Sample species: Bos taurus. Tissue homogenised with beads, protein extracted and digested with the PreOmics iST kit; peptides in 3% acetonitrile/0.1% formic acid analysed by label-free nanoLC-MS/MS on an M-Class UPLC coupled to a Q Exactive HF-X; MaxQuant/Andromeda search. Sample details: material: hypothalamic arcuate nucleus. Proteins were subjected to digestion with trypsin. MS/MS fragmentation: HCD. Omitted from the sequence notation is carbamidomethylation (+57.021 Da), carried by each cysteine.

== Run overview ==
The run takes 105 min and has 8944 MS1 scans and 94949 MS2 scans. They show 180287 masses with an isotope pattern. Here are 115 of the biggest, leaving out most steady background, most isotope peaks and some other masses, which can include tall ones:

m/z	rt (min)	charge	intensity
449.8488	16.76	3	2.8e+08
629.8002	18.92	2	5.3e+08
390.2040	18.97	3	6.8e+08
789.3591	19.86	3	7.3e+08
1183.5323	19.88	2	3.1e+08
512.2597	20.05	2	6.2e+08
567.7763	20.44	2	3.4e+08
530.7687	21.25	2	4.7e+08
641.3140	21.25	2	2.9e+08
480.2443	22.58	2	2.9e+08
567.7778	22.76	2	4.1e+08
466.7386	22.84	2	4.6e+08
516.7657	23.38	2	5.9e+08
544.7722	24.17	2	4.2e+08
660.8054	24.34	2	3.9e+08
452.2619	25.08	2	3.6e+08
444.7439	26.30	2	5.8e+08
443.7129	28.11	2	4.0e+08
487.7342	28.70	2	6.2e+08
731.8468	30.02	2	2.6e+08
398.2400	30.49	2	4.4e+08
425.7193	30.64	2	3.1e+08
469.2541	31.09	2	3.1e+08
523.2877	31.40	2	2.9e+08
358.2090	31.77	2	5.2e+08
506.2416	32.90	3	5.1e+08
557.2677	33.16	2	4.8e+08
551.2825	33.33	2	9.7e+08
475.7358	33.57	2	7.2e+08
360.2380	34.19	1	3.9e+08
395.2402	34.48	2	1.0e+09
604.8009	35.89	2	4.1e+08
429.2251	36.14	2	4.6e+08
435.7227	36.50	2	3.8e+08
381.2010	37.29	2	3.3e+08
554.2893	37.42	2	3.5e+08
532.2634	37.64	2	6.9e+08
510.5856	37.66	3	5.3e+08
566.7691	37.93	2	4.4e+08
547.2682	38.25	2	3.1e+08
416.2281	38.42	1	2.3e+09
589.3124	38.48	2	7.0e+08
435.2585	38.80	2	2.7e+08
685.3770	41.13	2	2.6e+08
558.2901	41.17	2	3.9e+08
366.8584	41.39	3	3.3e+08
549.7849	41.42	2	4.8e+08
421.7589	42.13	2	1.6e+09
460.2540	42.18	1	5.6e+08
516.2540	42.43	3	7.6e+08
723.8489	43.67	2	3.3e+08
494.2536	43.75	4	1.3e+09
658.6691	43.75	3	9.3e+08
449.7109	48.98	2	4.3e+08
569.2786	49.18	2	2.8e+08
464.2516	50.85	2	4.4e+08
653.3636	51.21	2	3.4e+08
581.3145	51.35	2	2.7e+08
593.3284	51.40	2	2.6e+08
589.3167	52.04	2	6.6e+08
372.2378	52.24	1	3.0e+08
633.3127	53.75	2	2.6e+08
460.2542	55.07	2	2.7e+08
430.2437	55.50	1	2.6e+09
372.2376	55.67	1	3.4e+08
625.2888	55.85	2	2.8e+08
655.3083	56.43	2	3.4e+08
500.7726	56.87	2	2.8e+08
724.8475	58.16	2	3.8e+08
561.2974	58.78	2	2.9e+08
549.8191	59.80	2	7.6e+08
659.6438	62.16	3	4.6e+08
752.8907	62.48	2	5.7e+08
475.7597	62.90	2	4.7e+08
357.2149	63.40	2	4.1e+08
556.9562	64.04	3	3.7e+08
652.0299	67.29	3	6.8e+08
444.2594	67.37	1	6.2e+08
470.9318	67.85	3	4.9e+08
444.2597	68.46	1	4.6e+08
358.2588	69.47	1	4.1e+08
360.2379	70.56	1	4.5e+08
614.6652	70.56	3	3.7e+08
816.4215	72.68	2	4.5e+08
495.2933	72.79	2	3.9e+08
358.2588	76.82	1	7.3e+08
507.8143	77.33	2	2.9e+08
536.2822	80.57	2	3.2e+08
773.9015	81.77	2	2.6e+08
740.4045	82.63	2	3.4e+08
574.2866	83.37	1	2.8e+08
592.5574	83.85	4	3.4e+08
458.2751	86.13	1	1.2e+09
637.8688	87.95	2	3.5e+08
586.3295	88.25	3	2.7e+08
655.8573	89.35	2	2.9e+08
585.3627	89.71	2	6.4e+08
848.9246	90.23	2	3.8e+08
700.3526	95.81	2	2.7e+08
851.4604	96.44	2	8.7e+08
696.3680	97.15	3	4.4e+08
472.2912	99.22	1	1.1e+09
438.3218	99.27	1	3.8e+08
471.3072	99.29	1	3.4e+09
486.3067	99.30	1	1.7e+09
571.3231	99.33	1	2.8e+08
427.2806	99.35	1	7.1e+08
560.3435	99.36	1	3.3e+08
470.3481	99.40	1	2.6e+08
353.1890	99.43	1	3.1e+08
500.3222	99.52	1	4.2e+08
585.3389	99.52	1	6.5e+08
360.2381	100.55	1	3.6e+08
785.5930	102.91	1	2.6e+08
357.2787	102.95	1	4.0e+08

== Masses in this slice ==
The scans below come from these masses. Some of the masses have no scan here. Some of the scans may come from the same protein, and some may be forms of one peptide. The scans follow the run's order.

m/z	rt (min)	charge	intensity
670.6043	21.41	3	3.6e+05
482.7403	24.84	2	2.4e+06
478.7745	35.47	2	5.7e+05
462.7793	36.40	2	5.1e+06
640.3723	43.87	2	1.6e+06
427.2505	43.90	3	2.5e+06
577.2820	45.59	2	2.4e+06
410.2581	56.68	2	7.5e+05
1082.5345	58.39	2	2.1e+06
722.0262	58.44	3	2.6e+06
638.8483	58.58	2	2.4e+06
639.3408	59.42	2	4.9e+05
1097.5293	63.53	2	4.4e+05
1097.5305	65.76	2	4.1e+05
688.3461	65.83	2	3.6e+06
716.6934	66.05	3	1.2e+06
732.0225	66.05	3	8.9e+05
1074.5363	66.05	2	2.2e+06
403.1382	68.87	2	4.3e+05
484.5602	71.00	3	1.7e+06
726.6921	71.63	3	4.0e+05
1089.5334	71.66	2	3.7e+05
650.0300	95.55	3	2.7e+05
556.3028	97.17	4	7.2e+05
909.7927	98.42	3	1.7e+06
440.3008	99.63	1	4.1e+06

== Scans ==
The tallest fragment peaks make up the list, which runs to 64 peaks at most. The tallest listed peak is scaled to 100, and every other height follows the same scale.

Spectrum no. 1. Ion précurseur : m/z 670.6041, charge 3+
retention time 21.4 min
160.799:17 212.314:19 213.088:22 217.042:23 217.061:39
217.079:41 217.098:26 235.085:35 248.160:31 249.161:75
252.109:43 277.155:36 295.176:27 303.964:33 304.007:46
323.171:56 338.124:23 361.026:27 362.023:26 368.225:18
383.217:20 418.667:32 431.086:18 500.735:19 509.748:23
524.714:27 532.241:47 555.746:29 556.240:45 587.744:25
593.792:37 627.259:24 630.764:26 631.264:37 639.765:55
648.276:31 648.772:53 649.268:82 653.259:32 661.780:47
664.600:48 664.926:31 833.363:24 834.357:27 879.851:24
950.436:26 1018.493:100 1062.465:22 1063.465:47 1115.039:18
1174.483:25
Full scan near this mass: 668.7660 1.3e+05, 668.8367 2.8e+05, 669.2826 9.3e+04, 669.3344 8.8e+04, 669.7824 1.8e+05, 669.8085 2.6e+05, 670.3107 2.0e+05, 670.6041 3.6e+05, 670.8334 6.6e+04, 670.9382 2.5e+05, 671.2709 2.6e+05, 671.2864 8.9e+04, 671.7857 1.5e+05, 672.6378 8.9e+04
Candidate peptides:
1. NHGESSHSPDM[+15.9949]SYEAMSK (30%)
2. NHGESSHSPDMSYEAM[+15.9949]SK (30%)
3. none of these (40%)
Positional isomers that this scan does not fully resolve.
From: sn-1-specific diacylglycerol lipase ABHD11 (ABHD11, Q3SZ73), if the peptide is right
Peak labels, assuming the first:
1174.48 → y(10)
587.74 → y(10)++
631.26 → y(11)++
879.85 → y(16)++
252.11 → b(2)
418.67 → b(8)++
524.71 → b(10)++
555.75 → y(10)-CH4SO++
235.09 → b(2)-NH3
664.60 → p-H2O+++
664.93 → p-NH3+++

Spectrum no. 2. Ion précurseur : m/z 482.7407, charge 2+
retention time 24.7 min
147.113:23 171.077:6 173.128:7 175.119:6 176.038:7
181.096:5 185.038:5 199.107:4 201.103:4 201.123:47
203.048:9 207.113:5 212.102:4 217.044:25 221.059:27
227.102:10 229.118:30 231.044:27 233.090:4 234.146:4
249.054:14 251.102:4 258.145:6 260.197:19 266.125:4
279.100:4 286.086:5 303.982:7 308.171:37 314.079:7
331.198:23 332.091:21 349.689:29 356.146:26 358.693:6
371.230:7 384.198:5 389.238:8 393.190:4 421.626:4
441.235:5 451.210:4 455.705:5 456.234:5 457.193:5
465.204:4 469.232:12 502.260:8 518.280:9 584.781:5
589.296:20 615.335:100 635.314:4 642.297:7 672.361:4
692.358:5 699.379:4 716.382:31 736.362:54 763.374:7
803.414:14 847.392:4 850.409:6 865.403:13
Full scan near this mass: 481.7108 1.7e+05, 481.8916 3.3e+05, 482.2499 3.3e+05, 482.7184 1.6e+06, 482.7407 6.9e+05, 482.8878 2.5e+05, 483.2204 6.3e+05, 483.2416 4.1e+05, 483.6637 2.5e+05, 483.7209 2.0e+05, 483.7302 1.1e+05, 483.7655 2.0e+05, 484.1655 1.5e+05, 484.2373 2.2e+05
Candidate peptides:
1. VEFSGNPSK (99%)
From: Sodium channel regulatory subunit beta-2 (SCN2B, E1B757)
Peak labels:
147.11 → y(1)
234.15 → y(2)
331.20 → y(3)
502.26 → y(5)
589.30 → y(6)
736.36 → y(7)
865.40 → y(8)
229.12 → b(2)
847.39 → y(8)-H2O
201.12 → a(2)
Apparently also in the isolation window: ISQLEM[+15.9949]AR, charge 2, m/z 482.25; its peaks: y(1) 175.12, y(3) 393.19, y(5) 635.31, y(6) 763.37, y(7) 850.41

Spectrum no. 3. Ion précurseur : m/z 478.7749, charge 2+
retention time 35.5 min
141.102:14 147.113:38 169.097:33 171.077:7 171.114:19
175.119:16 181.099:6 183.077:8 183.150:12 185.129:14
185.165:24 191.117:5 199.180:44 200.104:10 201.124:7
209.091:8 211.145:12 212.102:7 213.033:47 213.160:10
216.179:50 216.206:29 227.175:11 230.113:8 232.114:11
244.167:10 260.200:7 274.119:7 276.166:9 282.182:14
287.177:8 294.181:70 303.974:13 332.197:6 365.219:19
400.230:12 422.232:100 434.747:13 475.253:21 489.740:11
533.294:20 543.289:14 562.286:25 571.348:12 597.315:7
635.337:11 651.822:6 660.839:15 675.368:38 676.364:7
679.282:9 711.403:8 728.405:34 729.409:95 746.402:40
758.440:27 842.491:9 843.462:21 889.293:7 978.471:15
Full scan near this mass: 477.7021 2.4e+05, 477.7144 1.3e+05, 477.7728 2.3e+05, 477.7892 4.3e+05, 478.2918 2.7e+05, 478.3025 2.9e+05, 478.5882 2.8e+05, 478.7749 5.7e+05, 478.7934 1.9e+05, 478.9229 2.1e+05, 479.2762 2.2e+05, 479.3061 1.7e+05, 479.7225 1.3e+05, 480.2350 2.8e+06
Candidate peptides:
1. IPALSPSSGK (99%)
From: KIAA1217 (KIAA1217, A0A3Q1N716)
Peak labels:
147.11 → y(1)
475.25 → y(5)
562.29 → y(6)
675.37 → y(7)
746.40 → y(8)
843.46 → y(9)
422.23 → y(9)++
211.15 → b(2)
282.18 → b(3)
183.15 → a(2)

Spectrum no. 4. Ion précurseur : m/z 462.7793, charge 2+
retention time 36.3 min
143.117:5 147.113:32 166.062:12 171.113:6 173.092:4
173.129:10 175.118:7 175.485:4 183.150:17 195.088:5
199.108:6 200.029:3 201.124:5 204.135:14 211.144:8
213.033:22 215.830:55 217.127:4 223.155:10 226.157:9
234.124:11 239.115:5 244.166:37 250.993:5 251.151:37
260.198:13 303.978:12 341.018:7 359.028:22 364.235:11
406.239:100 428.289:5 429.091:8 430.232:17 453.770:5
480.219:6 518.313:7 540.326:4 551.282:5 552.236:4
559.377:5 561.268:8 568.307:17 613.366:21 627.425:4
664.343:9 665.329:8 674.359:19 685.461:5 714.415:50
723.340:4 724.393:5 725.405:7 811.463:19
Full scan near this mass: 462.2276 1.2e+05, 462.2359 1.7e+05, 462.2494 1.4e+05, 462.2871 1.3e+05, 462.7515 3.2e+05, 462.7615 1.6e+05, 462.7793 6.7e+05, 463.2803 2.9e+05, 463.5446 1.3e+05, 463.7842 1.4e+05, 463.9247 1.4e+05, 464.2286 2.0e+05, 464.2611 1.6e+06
Candidate peptides:
1. LPTGQALPK (99%)
From: Agrin (AGRN, A0A3Q1LTY7)
Peak labels:
147.11 → y(1)
244.17 → y(2)
428.29 → y(4)
613.37 → y(6)
714.42 → y(7)
811.46 → y(8)
406.24 → y(8)++
211.14 → b(2)
568.31 → b(6)
226.16 → y(2)-H2O
551.28 → b(6)-NH3
183.15 → a(2)
453.77 → p-H2O++
171.11 → int(PT-CO)
199.11 → int(PT)
Apparently also in the isolation window: LHLMPEGK, charge 2, m/z 462.75; its peaks: y(2) 204.14, b(2) 251.15, b(3) 364.24, y(4) 430.23, y(5) 561.27, y(6) 674.36

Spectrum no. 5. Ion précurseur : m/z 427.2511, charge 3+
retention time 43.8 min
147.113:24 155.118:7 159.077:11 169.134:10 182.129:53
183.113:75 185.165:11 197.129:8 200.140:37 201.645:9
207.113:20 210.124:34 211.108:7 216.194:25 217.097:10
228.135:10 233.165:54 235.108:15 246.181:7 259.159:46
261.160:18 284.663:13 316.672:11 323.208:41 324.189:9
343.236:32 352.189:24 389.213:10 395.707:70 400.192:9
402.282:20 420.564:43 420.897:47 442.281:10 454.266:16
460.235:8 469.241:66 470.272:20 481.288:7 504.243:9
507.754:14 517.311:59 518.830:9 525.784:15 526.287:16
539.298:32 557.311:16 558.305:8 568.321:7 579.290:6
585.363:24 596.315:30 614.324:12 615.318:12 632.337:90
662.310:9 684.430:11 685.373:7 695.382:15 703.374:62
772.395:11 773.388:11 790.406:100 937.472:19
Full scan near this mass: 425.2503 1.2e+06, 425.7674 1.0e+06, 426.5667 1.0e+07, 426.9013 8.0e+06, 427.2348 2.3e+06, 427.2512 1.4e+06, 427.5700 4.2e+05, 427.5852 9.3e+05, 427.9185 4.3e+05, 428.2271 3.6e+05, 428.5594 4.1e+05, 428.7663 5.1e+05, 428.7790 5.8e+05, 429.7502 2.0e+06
Candidate peptides:
1. DQRPVVLEPVK (90%)
From: Microtubule associated protein 6 (MAP6, E1B919)
Peak labels:
147.11 → y(1)
246.18 → y(2)
343.24 → y(3)
585.36 → y(5)
684.43 → y(6)
518.83 → y(9)++
400.19 → b(3)
596.32 → b(5)
695.38 → b(6)
454.27 → y(4)-H2O
579.29 → b(5)-NH3
568.32 → a(5)

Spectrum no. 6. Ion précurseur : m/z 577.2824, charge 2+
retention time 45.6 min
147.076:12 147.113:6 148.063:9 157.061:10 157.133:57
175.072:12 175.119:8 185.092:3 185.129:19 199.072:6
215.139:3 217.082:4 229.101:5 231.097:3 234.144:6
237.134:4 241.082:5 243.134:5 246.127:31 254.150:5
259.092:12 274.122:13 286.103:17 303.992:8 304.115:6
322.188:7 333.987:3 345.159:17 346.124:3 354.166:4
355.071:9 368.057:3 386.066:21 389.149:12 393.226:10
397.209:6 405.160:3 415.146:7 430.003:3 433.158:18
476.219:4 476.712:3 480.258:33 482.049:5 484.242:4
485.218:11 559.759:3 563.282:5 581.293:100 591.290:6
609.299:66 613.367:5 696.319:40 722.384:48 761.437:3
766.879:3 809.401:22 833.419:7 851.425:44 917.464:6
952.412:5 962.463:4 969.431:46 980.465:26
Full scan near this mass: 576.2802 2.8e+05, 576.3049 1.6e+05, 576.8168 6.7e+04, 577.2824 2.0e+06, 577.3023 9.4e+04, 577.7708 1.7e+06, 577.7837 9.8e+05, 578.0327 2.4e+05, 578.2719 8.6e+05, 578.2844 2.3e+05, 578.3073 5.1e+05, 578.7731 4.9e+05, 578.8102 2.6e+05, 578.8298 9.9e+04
Candidate peptides:
1. AICIDPSYSK (99%)
From: Small glutamine-rich tetratricopeptide repeat-containing protein alpha (SGTA, Q32LM2)
Peak labels:
147.11 → y(1)
234.14 → y(2)
397.21 → y(3)
484.24 → y(4)
581.29 → y(5)
696.32 → y(6)
809.40 → y(7)
969.43 → y(8)
485.22 → y(8)++
185.13 → b(2)
345.16 → b(3)
563.28 → y(5)-H2O
952.41 → y(8)-NH3
476.22 → y(8)-H2O++
476.71 → y(8)-NH3++
157.13 → a(2)
389.15 → int(CID)
Apparently also in the isolation window: SSEEIESAFR, charge 2, m/z 577.77; its peaks: b(2) 175.07, y(1) 175.12, b(3) 304.12, y(2) 322.19, y(3) 393.23, b(4) 433.16, y(4) 480.26, y(5) 609.30, y(6) 722.38, y(7) 851.43, y(8) 980.47

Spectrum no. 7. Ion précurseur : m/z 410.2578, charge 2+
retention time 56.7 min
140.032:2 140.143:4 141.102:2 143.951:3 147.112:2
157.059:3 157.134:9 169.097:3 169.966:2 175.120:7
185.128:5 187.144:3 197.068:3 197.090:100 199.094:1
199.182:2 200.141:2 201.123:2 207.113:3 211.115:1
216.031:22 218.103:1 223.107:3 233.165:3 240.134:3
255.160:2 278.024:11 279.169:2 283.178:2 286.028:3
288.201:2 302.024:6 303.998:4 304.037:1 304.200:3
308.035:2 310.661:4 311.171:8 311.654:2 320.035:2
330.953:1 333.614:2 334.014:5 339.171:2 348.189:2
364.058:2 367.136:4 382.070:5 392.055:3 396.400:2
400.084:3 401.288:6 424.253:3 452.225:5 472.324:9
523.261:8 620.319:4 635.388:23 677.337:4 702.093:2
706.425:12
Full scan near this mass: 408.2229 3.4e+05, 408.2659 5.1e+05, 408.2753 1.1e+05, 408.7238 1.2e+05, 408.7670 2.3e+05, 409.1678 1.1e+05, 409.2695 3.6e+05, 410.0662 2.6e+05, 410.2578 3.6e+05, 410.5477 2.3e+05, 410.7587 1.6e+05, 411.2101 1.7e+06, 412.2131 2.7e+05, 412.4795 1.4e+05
Candidate peptides:
1. LAYAIIR (99%)
From: Small glutamine-rich tetratricopeptide repeat-containing protein alpha (SGTA, Q32LM2)
Peak labels:
175.12 → y(1)
288.20 → y(2)
401.29 → y(3)
472.32 → y(4)
635.39 → y(5)
706.43 → y(6)
185.13 → b(2)
348.19 → b(3)
157.13 → a(2)

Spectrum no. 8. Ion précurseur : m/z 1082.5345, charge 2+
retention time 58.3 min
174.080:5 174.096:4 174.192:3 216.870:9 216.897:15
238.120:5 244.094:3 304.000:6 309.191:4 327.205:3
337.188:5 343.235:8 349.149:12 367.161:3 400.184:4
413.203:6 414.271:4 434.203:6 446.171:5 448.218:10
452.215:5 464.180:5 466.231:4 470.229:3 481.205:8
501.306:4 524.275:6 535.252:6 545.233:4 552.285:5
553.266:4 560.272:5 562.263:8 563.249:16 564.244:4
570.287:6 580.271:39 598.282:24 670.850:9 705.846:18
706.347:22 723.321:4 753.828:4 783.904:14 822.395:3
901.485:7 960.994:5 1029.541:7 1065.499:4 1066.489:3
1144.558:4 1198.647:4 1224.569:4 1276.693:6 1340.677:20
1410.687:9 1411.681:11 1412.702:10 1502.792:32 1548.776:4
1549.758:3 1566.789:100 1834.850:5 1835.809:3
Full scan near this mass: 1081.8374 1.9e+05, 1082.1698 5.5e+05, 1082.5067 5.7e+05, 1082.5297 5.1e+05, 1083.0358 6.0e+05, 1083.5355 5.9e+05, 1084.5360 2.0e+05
Candidate peptides:
1. DQGPTVPEPVDQGPM[+15.9949]VSAPVK (90%)
From: Microtubule associated protein 6 (MAP6, E1B919)
Peak labels:
343.24 → y(3)
414.27 → y(4)
501.31 → y(5)
901.49 → y(9)
1029.54 → y(10)
1144.56 → y(11)
1340.68 → y(13)
670.85 → y(13)++
1566.79 → y(15)
783.90 → y(15)++
960.99 → y(19)++
244.09 → b(2)
598.28 → b(6)
1276.69 → y(13)-CH4SO
1502.79 → y(15)-CH4SO
1548.78 → y(15)-H2O
1549.76 → y(15)-NH3
481.21 → b(5)-H2O
580.27 → b(6)-H2O
570.29 → a(6)
400.18 → int(VDQG)
524.28 → int(PTVPE)

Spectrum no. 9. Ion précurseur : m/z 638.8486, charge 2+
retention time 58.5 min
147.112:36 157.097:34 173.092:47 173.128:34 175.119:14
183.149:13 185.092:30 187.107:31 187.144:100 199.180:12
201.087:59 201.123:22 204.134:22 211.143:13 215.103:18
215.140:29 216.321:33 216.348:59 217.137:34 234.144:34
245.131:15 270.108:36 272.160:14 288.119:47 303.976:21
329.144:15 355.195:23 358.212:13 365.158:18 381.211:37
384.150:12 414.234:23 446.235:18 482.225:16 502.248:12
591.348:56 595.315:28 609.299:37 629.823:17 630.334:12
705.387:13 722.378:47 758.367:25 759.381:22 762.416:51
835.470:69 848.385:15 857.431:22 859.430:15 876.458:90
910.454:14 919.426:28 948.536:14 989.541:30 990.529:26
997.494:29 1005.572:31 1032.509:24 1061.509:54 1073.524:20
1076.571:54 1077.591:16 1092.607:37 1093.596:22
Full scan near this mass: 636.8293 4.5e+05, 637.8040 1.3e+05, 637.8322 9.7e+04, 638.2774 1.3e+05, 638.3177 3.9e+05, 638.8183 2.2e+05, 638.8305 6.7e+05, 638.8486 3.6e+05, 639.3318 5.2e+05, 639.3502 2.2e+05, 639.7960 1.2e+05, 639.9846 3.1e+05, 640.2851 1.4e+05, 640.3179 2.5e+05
Candidate peptides:
1. SPSGLLLYNGQK (99%)
From: Agrin (AGRN, A0A3Q1LTY7)
Peak labels:
147.11 → y(1)
446.24 → y(4)
609.30 → y(5)
722.38 → y(6)
835.47 → y(7)
948.54 → y(8)
1005.57 → y(9)
1092.61 → y(10)
185.09 → b(2)
329.14 → b(4)
157.10 → a(2)
630.33 → p-NH3++
Apparently also in the isolation window: MLLADQGQSWK, charge 2, m/z 638.82; its peaks: b(2) 245.13, b(3) 358.21, y(7) 848.39, y(8) 919.43, y(9) 1032.51

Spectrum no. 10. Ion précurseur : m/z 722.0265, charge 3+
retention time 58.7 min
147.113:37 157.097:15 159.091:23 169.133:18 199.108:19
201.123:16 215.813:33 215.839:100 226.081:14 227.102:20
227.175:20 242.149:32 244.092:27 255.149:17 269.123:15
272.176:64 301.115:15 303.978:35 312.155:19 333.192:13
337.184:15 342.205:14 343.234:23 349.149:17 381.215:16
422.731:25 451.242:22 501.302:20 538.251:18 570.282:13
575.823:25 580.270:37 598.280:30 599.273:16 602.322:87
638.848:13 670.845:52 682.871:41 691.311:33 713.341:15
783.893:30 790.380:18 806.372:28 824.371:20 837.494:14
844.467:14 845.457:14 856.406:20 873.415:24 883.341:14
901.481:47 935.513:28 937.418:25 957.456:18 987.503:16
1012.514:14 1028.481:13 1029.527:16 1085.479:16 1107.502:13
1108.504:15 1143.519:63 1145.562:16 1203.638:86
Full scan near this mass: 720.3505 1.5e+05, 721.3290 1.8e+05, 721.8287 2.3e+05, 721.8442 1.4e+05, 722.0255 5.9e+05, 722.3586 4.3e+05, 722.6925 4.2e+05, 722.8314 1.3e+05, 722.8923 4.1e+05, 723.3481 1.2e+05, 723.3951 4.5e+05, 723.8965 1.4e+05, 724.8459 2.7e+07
The same neutral mass as scan 8, in a different charge state and at about the same time. Shared peaks include scan 8's b(2), b(6), y(3), y(5), y(9), y(10), y(13)++ and y(15)++.
Candidate peptides:
1. DQGPTVPEPVDQGPM[+15.9949]VSAPVK (99%)
From: Microtubule associated protein 6 (MAP6, E1B919)
Peak labels:
147.11 → y(1)
343.23 → y(3)
501.30 → y(5)
844.47 → y(8)
422.73 → y(8)++
901.48 → y(9)
451.24 → y(9)++
1029.53 → y(10)
670.85 → y(13)++
783.89 → y(15)++
244.09 → b(2)
301.12 → b(3)
598.28 → b(6)
824.37 → b(8)
242.15 → y(5)-H2O++
1012.51 → y(10)-NH3
638.85 → y(13)-CH4SO++
226.08 → b(2)-H2O
580.27 → b(6)-H2O
806.37 → b(8)-H2O
312.16 → int(PVD)
538.25 → int(PEPVD)
Apparently also in the isolation window: GVNSFM[+15.9949]VYM[+15.9949]AYK, charge 2, m/z 721.33; its peaks: b(2) 157.10, y(3) 381.22, y(5) 691.31, y(6) 790.38, y(7) 937.42

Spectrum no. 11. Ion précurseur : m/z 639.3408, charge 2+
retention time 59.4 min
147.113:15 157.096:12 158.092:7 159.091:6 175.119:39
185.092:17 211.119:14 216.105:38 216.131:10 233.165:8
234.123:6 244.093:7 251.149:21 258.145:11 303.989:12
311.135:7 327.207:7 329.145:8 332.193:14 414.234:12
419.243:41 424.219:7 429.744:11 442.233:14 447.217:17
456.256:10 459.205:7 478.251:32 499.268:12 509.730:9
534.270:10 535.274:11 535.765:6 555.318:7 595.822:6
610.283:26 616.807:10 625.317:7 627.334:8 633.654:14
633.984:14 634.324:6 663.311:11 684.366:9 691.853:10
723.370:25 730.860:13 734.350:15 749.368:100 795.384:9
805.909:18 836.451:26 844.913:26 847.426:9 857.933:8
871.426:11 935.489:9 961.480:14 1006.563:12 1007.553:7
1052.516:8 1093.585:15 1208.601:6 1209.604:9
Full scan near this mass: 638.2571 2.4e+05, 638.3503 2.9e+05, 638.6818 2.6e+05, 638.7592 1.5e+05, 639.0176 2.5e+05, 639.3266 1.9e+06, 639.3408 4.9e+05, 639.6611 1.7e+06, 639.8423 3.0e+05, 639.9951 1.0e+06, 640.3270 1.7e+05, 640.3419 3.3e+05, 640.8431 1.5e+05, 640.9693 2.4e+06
Relative to scan 9, this peptide measures about 0.98 Da heavier. Recurring here: that scan's b(2), b(4) and y(1). Moved by the same mass: that scan's y(4) to 447.22, y(5) to 610.28, y(6) to 723.37, y(7) to 836.45, y(9) to 1006.56.
Candidate peptides:
1. SPSGLLLYN[+0.9840]GQK (99%)
From: Agrin (AGRN, A0A3Q1LTY7)
Peak labels:
147.11 → y(1)
332.19 → y(3)
447.22 → y(4)
610.28 → y(5)
723.37 → y(6)
836.45 → y(7)
1006.56 → y(9)
1093.59 → y(10)
595.82 → y(11)++
185.09 → b(2)
329.15 → b(4)
442.23 → b(5)
555.32 → b(6)
258.15 → y(2)-NH3
311.14 → b(4)-H2O
424.22 → b(5)-H2O
157.10 → a(2)
414.23 → a(5)

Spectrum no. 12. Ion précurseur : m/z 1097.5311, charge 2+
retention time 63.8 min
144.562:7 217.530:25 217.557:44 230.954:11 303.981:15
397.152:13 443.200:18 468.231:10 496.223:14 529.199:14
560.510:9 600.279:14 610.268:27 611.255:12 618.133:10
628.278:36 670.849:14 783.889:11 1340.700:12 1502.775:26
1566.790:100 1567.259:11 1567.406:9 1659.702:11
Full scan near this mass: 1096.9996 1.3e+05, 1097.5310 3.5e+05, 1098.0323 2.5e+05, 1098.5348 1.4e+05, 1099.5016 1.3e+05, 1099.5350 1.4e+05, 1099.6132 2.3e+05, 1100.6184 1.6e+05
Candidate peptides:
1. DQGPMVPEPVDQGPM[+15.9949]VSAPVK (60%)
2. none of these (40%)
From: Microtubule associated protein 6 (MAP6, E1B919), if the peptide is right
Peak labels:
1340.70 → y(13)
670.85 → y(13)++
1566.79 → y(15)
783.89 → y(15)++
529.20 → b(5)
628.28 → b(6)
610.27 → b(6)-H2O
611.26 → b(6)-NH3
600.28 → a(6)

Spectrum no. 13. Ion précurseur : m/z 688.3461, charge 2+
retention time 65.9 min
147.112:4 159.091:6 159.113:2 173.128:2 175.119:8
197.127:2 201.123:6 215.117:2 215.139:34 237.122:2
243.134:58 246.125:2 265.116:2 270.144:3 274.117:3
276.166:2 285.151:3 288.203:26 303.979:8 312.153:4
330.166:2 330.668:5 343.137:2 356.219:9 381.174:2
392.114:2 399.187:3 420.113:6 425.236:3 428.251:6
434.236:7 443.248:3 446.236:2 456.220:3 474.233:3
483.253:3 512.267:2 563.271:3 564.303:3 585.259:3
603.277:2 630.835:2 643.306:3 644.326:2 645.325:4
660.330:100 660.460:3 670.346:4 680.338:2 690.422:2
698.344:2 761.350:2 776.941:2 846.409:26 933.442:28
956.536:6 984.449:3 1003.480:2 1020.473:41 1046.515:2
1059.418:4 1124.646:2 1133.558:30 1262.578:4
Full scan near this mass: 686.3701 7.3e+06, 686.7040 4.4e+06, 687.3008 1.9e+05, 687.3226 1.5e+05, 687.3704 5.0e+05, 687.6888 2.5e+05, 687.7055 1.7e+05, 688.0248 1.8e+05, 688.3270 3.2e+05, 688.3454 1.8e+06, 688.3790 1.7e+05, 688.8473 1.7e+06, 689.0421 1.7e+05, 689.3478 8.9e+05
Candidate peptides:
1. LELSSWPESATR (99%)
From: Agrin (AGRN, A0A3Q1LTY7)
Peak labels:
175.12 → y(1)
276.17 → y(2)
434.24 → y(4)
660.33 → y(6)
330.67 → y(6)++
846.41 → y(7)
933.44 → y(8)
1020.47 → y(9)
1133.56 → y(10)
243.13 → b(2)
356.22 → b(3)
443.25 → b(4)
643.31 → y(6)-NH3
425.24 → b(4)-H2O
512.27 → b(5)-H2O
698.34 → b(6)-H2O
215.14 → a(2)
173.13 → int(LS-CO)
201.12 → int(LS)
246.13 → int(SW-CO)
274.12 → int(SW)
312.15 → int(ELS-H2O)
330.17 → int(ELS)
474.23 → int(LSSW)
159.09 → imm(W)

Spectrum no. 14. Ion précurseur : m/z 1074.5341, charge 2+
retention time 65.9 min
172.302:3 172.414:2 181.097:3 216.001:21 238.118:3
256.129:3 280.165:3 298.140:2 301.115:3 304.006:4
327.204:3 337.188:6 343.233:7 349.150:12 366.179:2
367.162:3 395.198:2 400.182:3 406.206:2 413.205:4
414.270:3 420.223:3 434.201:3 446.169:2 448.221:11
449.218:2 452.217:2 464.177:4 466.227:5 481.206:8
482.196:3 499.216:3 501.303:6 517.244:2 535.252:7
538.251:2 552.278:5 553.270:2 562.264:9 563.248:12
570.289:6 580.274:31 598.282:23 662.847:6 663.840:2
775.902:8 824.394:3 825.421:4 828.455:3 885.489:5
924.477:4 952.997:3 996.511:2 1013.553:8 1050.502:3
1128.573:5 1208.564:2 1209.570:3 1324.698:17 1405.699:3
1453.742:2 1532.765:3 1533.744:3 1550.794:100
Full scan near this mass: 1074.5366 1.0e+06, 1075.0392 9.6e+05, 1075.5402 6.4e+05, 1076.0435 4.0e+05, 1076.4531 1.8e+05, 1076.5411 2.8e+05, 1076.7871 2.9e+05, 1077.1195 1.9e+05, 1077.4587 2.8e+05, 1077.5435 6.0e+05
Compared with scan 8, this peptide measures about 16.00 Da lighter. Recurring here: that scan's b(6), y(3), y(4) and y(5). Moved by the same mass, divided by the ion's charge: scan 8's y(9) to 885.49, y(10) to 1013.55, y(11) to 1128.57, y(13) to 1324.70, y(13)++ to 662.85.
Candidate peptides:
1. DQGPTVPEPVDQGPMVSAPVK (99%)
From: Microtubule associated protein 6 (MAP6, E1B919)
Peak labels:
343.23 → y(3)
414.27 → y(4)
501.30 → y(5)
828.46 → y(8)
885.49 → y(9)
1013.55 → y(10)
1128.57 → y(11)
1324.70 → y(13)
662.85 → y(13)++
1453.74 → y(14)
1550.79 → y(15)
775.90 → y(15)++
825.42 → y(16)++
924.48 → y(18)++
953.00 → y(19)++
301.12 → b(3)
499.22 → b(5)
598.28 → b(6)
824.39 → b(8)
996.51 → y(10)-NH3
1532.77 → y(15)-H2O
1533.74 → y(15)-NH3
481.21 → b(5)-H2O
482.20 → b(5)-NH3
580.27 → b(6)-H2O
570.29 → a(6)
238.12 → int(GPT-H2O)
256.13 → int(GPT)
400.18 → int(VDQG)
538.25 → int(PEPVD)

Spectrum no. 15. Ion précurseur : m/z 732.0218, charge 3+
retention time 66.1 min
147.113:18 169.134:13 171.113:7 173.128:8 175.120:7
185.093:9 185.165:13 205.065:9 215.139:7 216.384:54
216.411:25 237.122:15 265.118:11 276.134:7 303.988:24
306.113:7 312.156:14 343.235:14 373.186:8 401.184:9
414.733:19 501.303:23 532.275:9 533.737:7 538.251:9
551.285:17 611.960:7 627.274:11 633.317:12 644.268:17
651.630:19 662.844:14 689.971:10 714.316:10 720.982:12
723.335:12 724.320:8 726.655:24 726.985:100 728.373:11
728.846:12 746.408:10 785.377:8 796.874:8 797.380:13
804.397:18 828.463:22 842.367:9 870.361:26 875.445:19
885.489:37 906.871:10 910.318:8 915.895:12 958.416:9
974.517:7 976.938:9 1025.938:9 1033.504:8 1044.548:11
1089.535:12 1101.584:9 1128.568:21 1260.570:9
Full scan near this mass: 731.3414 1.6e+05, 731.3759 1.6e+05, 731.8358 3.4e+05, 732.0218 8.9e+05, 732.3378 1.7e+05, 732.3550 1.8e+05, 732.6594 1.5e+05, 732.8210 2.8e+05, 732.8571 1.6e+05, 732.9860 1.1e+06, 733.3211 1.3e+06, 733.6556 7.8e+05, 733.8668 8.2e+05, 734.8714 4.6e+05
Candidate peptides:
1. DQGPM[+15.9949]VPEPVDQGPMVSAPVK (90%)
From: Microtubule associated protein 6 (MAP6, E1B919)
Peak labels:
147.11 → y(1)
343.24 → y(3)
501.30 → y(5)
828.46 → y(8)
414.73 → y(8)++
885.49 → y(9)
1128.57 → y(11)
662.84 → y(13)++
644.27 → b(6)
870.36 → b(8)
842.37 → a(8)
312.16 → int(PVD)
401.18 → int(GPM[+15.9949]V)
538.25 → int(PEPVD)

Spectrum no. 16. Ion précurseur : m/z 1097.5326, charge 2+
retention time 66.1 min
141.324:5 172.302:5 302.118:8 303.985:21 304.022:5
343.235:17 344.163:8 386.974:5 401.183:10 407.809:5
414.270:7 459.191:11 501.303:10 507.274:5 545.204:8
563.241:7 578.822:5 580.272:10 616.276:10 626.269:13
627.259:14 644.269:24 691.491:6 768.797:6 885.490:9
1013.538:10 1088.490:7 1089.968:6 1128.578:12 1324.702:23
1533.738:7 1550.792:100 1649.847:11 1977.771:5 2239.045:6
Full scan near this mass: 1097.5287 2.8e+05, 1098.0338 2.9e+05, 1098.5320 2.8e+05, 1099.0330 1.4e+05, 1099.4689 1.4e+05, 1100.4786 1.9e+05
Same neutral mass as scan 15, at another charge and at about the same time. Recurring here: that scan's b(6), y(3), y(5), y(9) and y(11).
Candidate peptides:
1. DQGPM[+15.9949]VPEPVDQGPMVSAPVK (90%)
From: Microtubule associated protein 6 (MAP6, E1B919)
Peak labels:
343.24 → y(3)
414.27 → y(4)
501.30 → y(5)
885.49 → y(9)
1013.54 → y(10)
507.27 → y(10)++
1128.58 → y(11)
1324.70 → y(13)
1550.79 → y(15)
1649.85 → y(16)
545.20 → b(5)
644.27 → b(6)
1533.74 → y(15)-NH3
580.27 → b(6)-CH4SO
626.27 → b(6)-H2O
616.28 → a(6)
302.12 → int(GPM[+15.9949])
344.16 → int(PM[+15.9949]V)
401.18 → int(GPM[+15.9949]V)

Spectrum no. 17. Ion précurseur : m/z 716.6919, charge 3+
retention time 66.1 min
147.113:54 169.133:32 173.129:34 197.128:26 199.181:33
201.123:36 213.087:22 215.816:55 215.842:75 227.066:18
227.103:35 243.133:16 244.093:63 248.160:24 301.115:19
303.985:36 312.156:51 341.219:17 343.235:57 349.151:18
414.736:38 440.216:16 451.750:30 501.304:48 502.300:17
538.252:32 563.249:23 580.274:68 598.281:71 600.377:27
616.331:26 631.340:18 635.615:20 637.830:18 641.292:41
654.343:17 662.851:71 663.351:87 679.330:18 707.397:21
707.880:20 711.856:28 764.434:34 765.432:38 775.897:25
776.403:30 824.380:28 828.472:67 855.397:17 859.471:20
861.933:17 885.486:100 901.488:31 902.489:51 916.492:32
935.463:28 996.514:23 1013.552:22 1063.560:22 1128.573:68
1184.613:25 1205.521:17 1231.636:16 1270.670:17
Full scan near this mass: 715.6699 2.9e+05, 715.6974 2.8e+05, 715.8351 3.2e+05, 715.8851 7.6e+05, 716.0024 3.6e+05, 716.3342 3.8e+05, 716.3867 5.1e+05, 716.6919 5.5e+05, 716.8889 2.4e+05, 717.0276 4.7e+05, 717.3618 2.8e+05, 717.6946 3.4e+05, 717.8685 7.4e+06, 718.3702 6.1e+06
The same neutral mass as scan 14, in a different charge state and at about the same time. Shared peaks include scan 14's y(3), y(5), y(8), y(9), y(10), y(11), y(13)++ and y(15)++.
Candidate peptides:
1. DQGPTVPEPVDQGPMVSAPVK (99%)
From: Microtubule associated protein 6 (MAP6, E1B919)
Peak labels:
147.11 → y(1)
343.24 → y(3)
501.30 → y(5)
600.38 → y(6)
828.47 → y(8)
414.74 → y(8)++
885.49 → y(9)
1013.55 → y(10)
1128.57 → y(11)
662.85 → y(13)++
775.90 → y(15)++
244.09 → b(2)
301.12 → b(3)
598.28 → b(6)
824.38 → b(8)
996.51 → y(10)-NH3
654.34 → y(13)-NH3++
227.07 → b(2)-NH3
580.27 → b(6)-H2O
169.13 → int(VP-CO)
173.13 → int(TV-CO)
197.13 → int(VP)
201.12 → int(TV)
227.10 → int(PE)
312.16 → int(PVD)
440.22 → int(PVDQ)
538.25 → int(PEPVD)
663.35 → y(13)++ 13C
776.40 → y(15)++ 13C

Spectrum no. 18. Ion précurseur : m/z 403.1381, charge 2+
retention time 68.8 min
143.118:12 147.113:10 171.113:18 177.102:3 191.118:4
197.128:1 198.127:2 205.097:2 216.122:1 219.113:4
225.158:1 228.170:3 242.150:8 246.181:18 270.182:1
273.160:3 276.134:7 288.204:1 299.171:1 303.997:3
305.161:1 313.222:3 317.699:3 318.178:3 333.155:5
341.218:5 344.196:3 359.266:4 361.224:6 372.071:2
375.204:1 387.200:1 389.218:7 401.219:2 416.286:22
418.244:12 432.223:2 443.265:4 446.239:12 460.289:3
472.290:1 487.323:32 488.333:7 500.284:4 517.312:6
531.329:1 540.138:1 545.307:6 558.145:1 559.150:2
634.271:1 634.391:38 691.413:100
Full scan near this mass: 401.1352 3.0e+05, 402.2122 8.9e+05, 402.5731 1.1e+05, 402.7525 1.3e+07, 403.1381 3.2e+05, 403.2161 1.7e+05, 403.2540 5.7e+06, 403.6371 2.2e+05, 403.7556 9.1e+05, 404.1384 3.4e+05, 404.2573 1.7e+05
Candidate peptides: unassigned
Part of the spectrum fits: LGFAGLVK, charge 2, m/z 402.75; its peaks: y(1) 147.11, b(2) 171.11, y(2) 246.18, y(3) 359.27, b(4) 389.22, y(4) 416.29, b(5) 446.24, y(5) 487.32, y(6) 634.39, y(7) 691.41

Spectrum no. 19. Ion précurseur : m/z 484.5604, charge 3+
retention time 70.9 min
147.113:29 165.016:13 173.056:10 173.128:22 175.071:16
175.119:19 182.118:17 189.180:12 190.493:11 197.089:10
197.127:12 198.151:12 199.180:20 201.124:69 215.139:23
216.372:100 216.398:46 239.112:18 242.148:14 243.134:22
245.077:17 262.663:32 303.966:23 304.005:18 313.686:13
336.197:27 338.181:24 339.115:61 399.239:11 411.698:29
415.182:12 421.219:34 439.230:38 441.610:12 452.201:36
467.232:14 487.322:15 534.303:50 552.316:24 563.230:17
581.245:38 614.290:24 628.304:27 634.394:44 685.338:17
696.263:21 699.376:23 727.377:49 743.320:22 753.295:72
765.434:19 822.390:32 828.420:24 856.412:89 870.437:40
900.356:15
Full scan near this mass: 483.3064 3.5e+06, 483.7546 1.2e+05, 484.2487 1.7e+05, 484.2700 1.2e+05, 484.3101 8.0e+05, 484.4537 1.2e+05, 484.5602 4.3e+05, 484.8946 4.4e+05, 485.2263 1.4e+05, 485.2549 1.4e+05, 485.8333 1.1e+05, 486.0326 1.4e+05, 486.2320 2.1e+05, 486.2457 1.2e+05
Candidate peptides: unassigned

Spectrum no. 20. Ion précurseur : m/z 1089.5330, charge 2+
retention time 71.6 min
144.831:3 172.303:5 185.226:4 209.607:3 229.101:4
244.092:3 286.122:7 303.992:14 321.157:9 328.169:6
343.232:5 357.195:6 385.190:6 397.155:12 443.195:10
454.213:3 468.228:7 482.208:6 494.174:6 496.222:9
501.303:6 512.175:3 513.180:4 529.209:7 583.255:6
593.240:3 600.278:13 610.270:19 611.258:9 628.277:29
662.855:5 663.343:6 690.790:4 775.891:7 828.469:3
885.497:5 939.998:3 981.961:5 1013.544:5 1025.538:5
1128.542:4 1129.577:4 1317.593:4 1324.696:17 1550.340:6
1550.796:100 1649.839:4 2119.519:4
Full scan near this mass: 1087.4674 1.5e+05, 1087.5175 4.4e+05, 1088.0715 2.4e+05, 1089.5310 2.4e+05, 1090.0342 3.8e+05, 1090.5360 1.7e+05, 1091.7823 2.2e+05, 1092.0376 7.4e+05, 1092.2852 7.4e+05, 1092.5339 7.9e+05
Against scan 15, the neutral mass is about 15.99 Da lighter. Shared peaks include scan 15's y(3), y(5), y(8), y(9) and y(13)++. Moved by the same mass: that scan's b(6) to 628.28.
Candidate peptides:
1. DQGPMVPEPVDQGPMVSAPVK (90%)
From: Microtubule associated protein 6 (MAP6, E1B919)
Peak labels:
343.23 → y(3)
501.30 → y(5)
828.47 → y(8)
885.50 → y(9)
1013.54 → y(10)
1324.70 → y(13)
662.86 → y(13)++
1550.80 → y(15)
775.89 → y(15)++
1649.84 → y(16)
244.09 → b(2)
529.21 → b(5)
628.28 → b(6)
512.18 → b(5)-NH3
610.27 → b(6)-H2O
611.26 → b(6)-NH3
600.28 → a(6)
229.10 → int(PM)
286.12 → int(GPM)
328.17 → int(PMV)
385.19 → int(GPMV)

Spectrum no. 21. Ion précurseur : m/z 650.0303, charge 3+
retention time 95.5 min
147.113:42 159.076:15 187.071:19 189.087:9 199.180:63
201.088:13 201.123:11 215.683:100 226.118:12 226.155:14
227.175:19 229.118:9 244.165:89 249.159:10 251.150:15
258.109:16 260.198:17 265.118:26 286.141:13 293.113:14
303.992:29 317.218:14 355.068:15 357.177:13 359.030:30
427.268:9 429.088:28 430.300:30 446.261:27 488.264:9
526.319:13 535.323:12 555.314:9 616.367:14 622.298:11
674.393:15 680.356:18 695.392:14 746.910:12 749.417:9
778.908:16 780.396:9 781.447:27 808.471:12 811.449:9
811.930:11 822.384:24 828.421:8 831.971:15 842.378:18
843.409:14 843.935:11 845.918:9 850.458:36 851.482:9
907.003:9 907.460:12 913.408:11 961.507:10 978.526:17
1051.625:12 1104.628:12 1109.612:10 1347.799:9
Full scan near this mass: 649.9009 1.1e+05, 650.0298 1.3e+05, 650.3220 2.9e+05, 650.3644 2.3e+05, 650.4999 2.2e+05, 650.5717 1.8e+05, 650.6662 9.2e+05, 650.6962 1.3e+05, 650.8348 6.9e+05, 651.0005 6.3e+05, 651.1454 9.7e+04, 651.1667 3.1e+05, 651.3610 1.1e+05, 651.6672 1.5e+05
Candidate peptides:
1. DAVTPELLHVESQVGLLK (90%)
From: Methionine synthase reductase (MTRR, Q4JIJ2)
Peak labels:
147.11 → y(1)
260.20 → y(2)
430.30 → y(4)
1109.61 → y(10)
555.31 → y(10)++
781.45 → y(14)++
831.97 → y(15)++
187.07 → b(2)
286.14 → b(3)
159.08 → a(2)

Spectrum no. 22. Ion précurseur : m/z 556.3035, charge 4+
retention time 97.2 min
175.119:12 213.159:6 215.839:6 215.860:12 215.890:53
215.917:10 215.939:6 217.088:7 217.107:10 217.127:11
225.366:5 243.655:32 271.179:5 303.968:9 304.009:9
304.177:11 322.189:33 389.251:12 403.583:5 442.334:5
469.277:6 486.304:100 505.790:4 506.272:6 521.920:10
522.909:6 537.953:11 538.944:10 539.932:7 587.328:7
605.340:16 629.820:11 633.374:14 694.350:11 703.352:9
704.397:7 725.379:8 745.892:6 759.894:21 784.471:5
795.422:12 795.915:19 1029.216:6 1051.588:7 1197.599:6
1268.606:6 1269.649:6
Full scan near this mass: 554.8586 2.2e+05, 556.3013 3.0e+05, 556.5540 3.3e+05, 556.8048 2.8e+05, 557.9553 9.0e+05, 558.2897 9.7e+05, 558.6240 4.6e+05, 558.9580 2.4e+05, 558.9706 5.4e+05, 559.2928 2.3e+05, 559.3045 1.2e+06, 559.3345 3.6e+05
Candidate peptides:
1. ALHPSVPAFGGHSFLAFPTLR (99%)
From: Agrin (AGRN, A0A3Q1LTY7)
Peak labels:
175.12 → y(1)
389.25 → y(3)
486.30 → y(4)
243.66 → y(4)++
633.37 → y(5)
1051.59 → y(9)
725.38 → y(13)++
322.19 → b(3)
506.27 → b(5)
605.34 → b(6)
629.82 → b(13)++
703.35 → b(14)++
759.89 → b(15)++
795.42 → b(16)++
271.18 → y(2)-NH3
469.28 → y(4)-NH3
304.18 → b(3)-H2O
587.33 → b(6)-H2O
694.35 → b(14)-H2O++

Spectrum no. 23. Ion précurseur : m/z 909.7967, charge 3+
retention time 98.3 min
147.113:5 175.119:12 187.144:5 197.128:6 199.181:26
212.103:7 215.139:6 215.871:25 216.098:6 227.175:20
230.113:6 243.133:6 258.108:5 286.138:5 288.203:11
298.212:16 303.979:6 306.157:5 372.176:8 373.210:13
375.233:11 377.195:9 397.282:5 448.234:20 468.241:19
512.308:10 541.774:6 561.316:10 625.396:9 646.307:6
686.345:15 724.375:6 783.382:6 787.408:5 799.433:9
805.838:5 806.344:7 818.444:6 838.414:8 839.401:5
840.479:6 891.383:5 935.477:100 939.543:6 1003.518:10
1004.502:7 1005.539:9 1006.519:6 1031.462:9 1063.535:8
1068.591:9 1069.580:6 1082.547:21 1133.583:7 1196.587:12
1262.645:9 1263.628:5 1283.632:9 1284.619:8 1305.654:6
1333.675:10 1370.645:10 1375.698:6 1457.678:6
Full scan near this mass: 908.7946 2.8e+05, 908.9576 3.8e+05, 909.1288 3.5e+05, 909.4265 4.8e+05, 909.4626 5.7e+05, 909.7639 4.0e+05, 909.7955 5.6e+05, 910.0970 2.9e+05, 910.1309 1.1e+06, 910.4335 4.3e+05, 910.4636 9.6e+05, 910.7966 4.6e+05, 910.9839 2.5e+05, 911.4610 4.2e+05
Candidate peptides:
1. LIAVDISQVETTSSSNFPNYIAAMR (99%)
From: sn-1-specific diacylglycerol lipase ABHD11 (ABHD11, Q3SZ73)
Peak labels:
175.12 → y(1)
306.16 → y(2)
377.20 → y(3)
448.23 → y(4)
561.32 → y(5)
724.38 → y(6)
838.41 → y(7)
935.48 → y(8)
468.24 → y(8)++
1082.55 → y(9)
541.77 → y(9)++
1196.59 → y(10)
1283.63 → y(11)
1370.65 → y(12)
1457.68 → y(13)
227.18 → b(2)
298.21 → b(3)
397.28 → b(4)
512.31 → b(5)
625.40 → b(6)
840.48 → b(8)
939.54 → b(9)
1068.59 → b(10)
199.18 → a(2)
212.10 → int(PN)
216.10 → int(SQ)
286.14 → int(AVD)

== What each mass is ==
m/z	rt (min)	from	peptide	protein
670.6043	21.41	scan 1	NHGESSHSPDM[+15.9949]SYEAMSK (only a guess)	ABHD11, if the peptide is right
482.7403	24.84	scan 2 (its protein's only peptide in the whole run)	VEFSGNPSK	SCN2B (rests on one peptide)
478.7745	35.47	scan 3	IPALSPSSGK	KIAA1217 (A0A3Q1N716)
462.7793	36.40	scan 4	LPTGQALPK	AGRN
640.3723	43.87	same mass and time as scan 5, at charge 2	DQRPVVLEPVK	MAP6
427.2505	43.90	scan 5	DQRPVVLEPVK	MAP6
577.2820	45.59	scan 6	AICIDPSYSK	SGTA
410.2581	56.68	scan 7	LAYAIIR	SGTA
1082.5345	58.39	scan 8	DQGPTVPEPVDQGPM[+15.9949]VSAPVK	MAP6
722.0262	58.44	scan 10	DQGPTVPEPVDQGPM[+15.9949]VSAPVK	MAP6
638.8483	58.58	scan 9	SPSGLLLYNGQK	AGRN
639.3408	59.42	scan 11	SPSGLLLYN[+0.9840]GQK	AGRN
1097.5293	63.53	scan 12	DQGPMVPEPVDQGPM[+15.9949]VSAPVK (uncertain)	MAP6, if the peptide is right
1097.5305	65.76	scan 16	DQGPM[+15.9949]VPEPVDQGPMVSAPVK	MAP6
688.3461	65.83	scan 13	LELSSWPESATR	AGRN
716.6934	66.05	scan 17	DQGPTVPEPVDQGPMVSAPVK	MAP6
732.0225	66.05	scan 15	DQGPM[+15.9949]VPEPVDQGPMVSAPVK	MAP6
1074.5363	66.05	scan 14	DQGPTVPEPVDQGPMVSAPVK	MAP6
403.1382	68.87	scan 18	unknown	-
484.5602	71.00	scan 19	unknown	-
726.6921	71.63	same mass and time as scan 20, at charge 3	DQGPMVPEPVDQGPMVSAPVK	MAP6
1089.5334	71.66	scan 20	DQGPMVPEPVDQGPMVSAPVK	MAP6
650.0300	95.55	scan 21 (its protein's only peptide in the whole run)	DAVTPELLHVESQVGLLK	MTRR (rests on one peptide)
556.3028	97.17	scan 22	ALHPSVPAFGGHSFLAFPTLR	AGRN
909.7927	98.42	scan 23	LIAVDISQVETTSSSNFPNYIAAMR	ABHD11
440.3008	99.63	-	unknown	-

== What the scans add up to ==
- Scans 4, 9, 11, 13 and 22: 4 peptides of Agrin (AGRN, A0A3Q1LTY7). These scans cover residues 1392-1412, 1553-1564, 1695-1706 and 2022-2030 of its 2068 residues.
- Scans 5, 8, 10, 14, 15, 16, 17 and 20: 3 peptides of Microtubule associated protein 6 (MAP6, E1B919). These scans cover residues 785-826 and 836-846 of its 912 residues. Scan 12 may belong here too.
- Scans 6 and 7: 2 peptides of Small glutamine-rich tetratricopeptide repeat-containing protein alpha (SGTA, Q32LM2). These scans cover residues 7-13 and 151-160 of its 313 residues.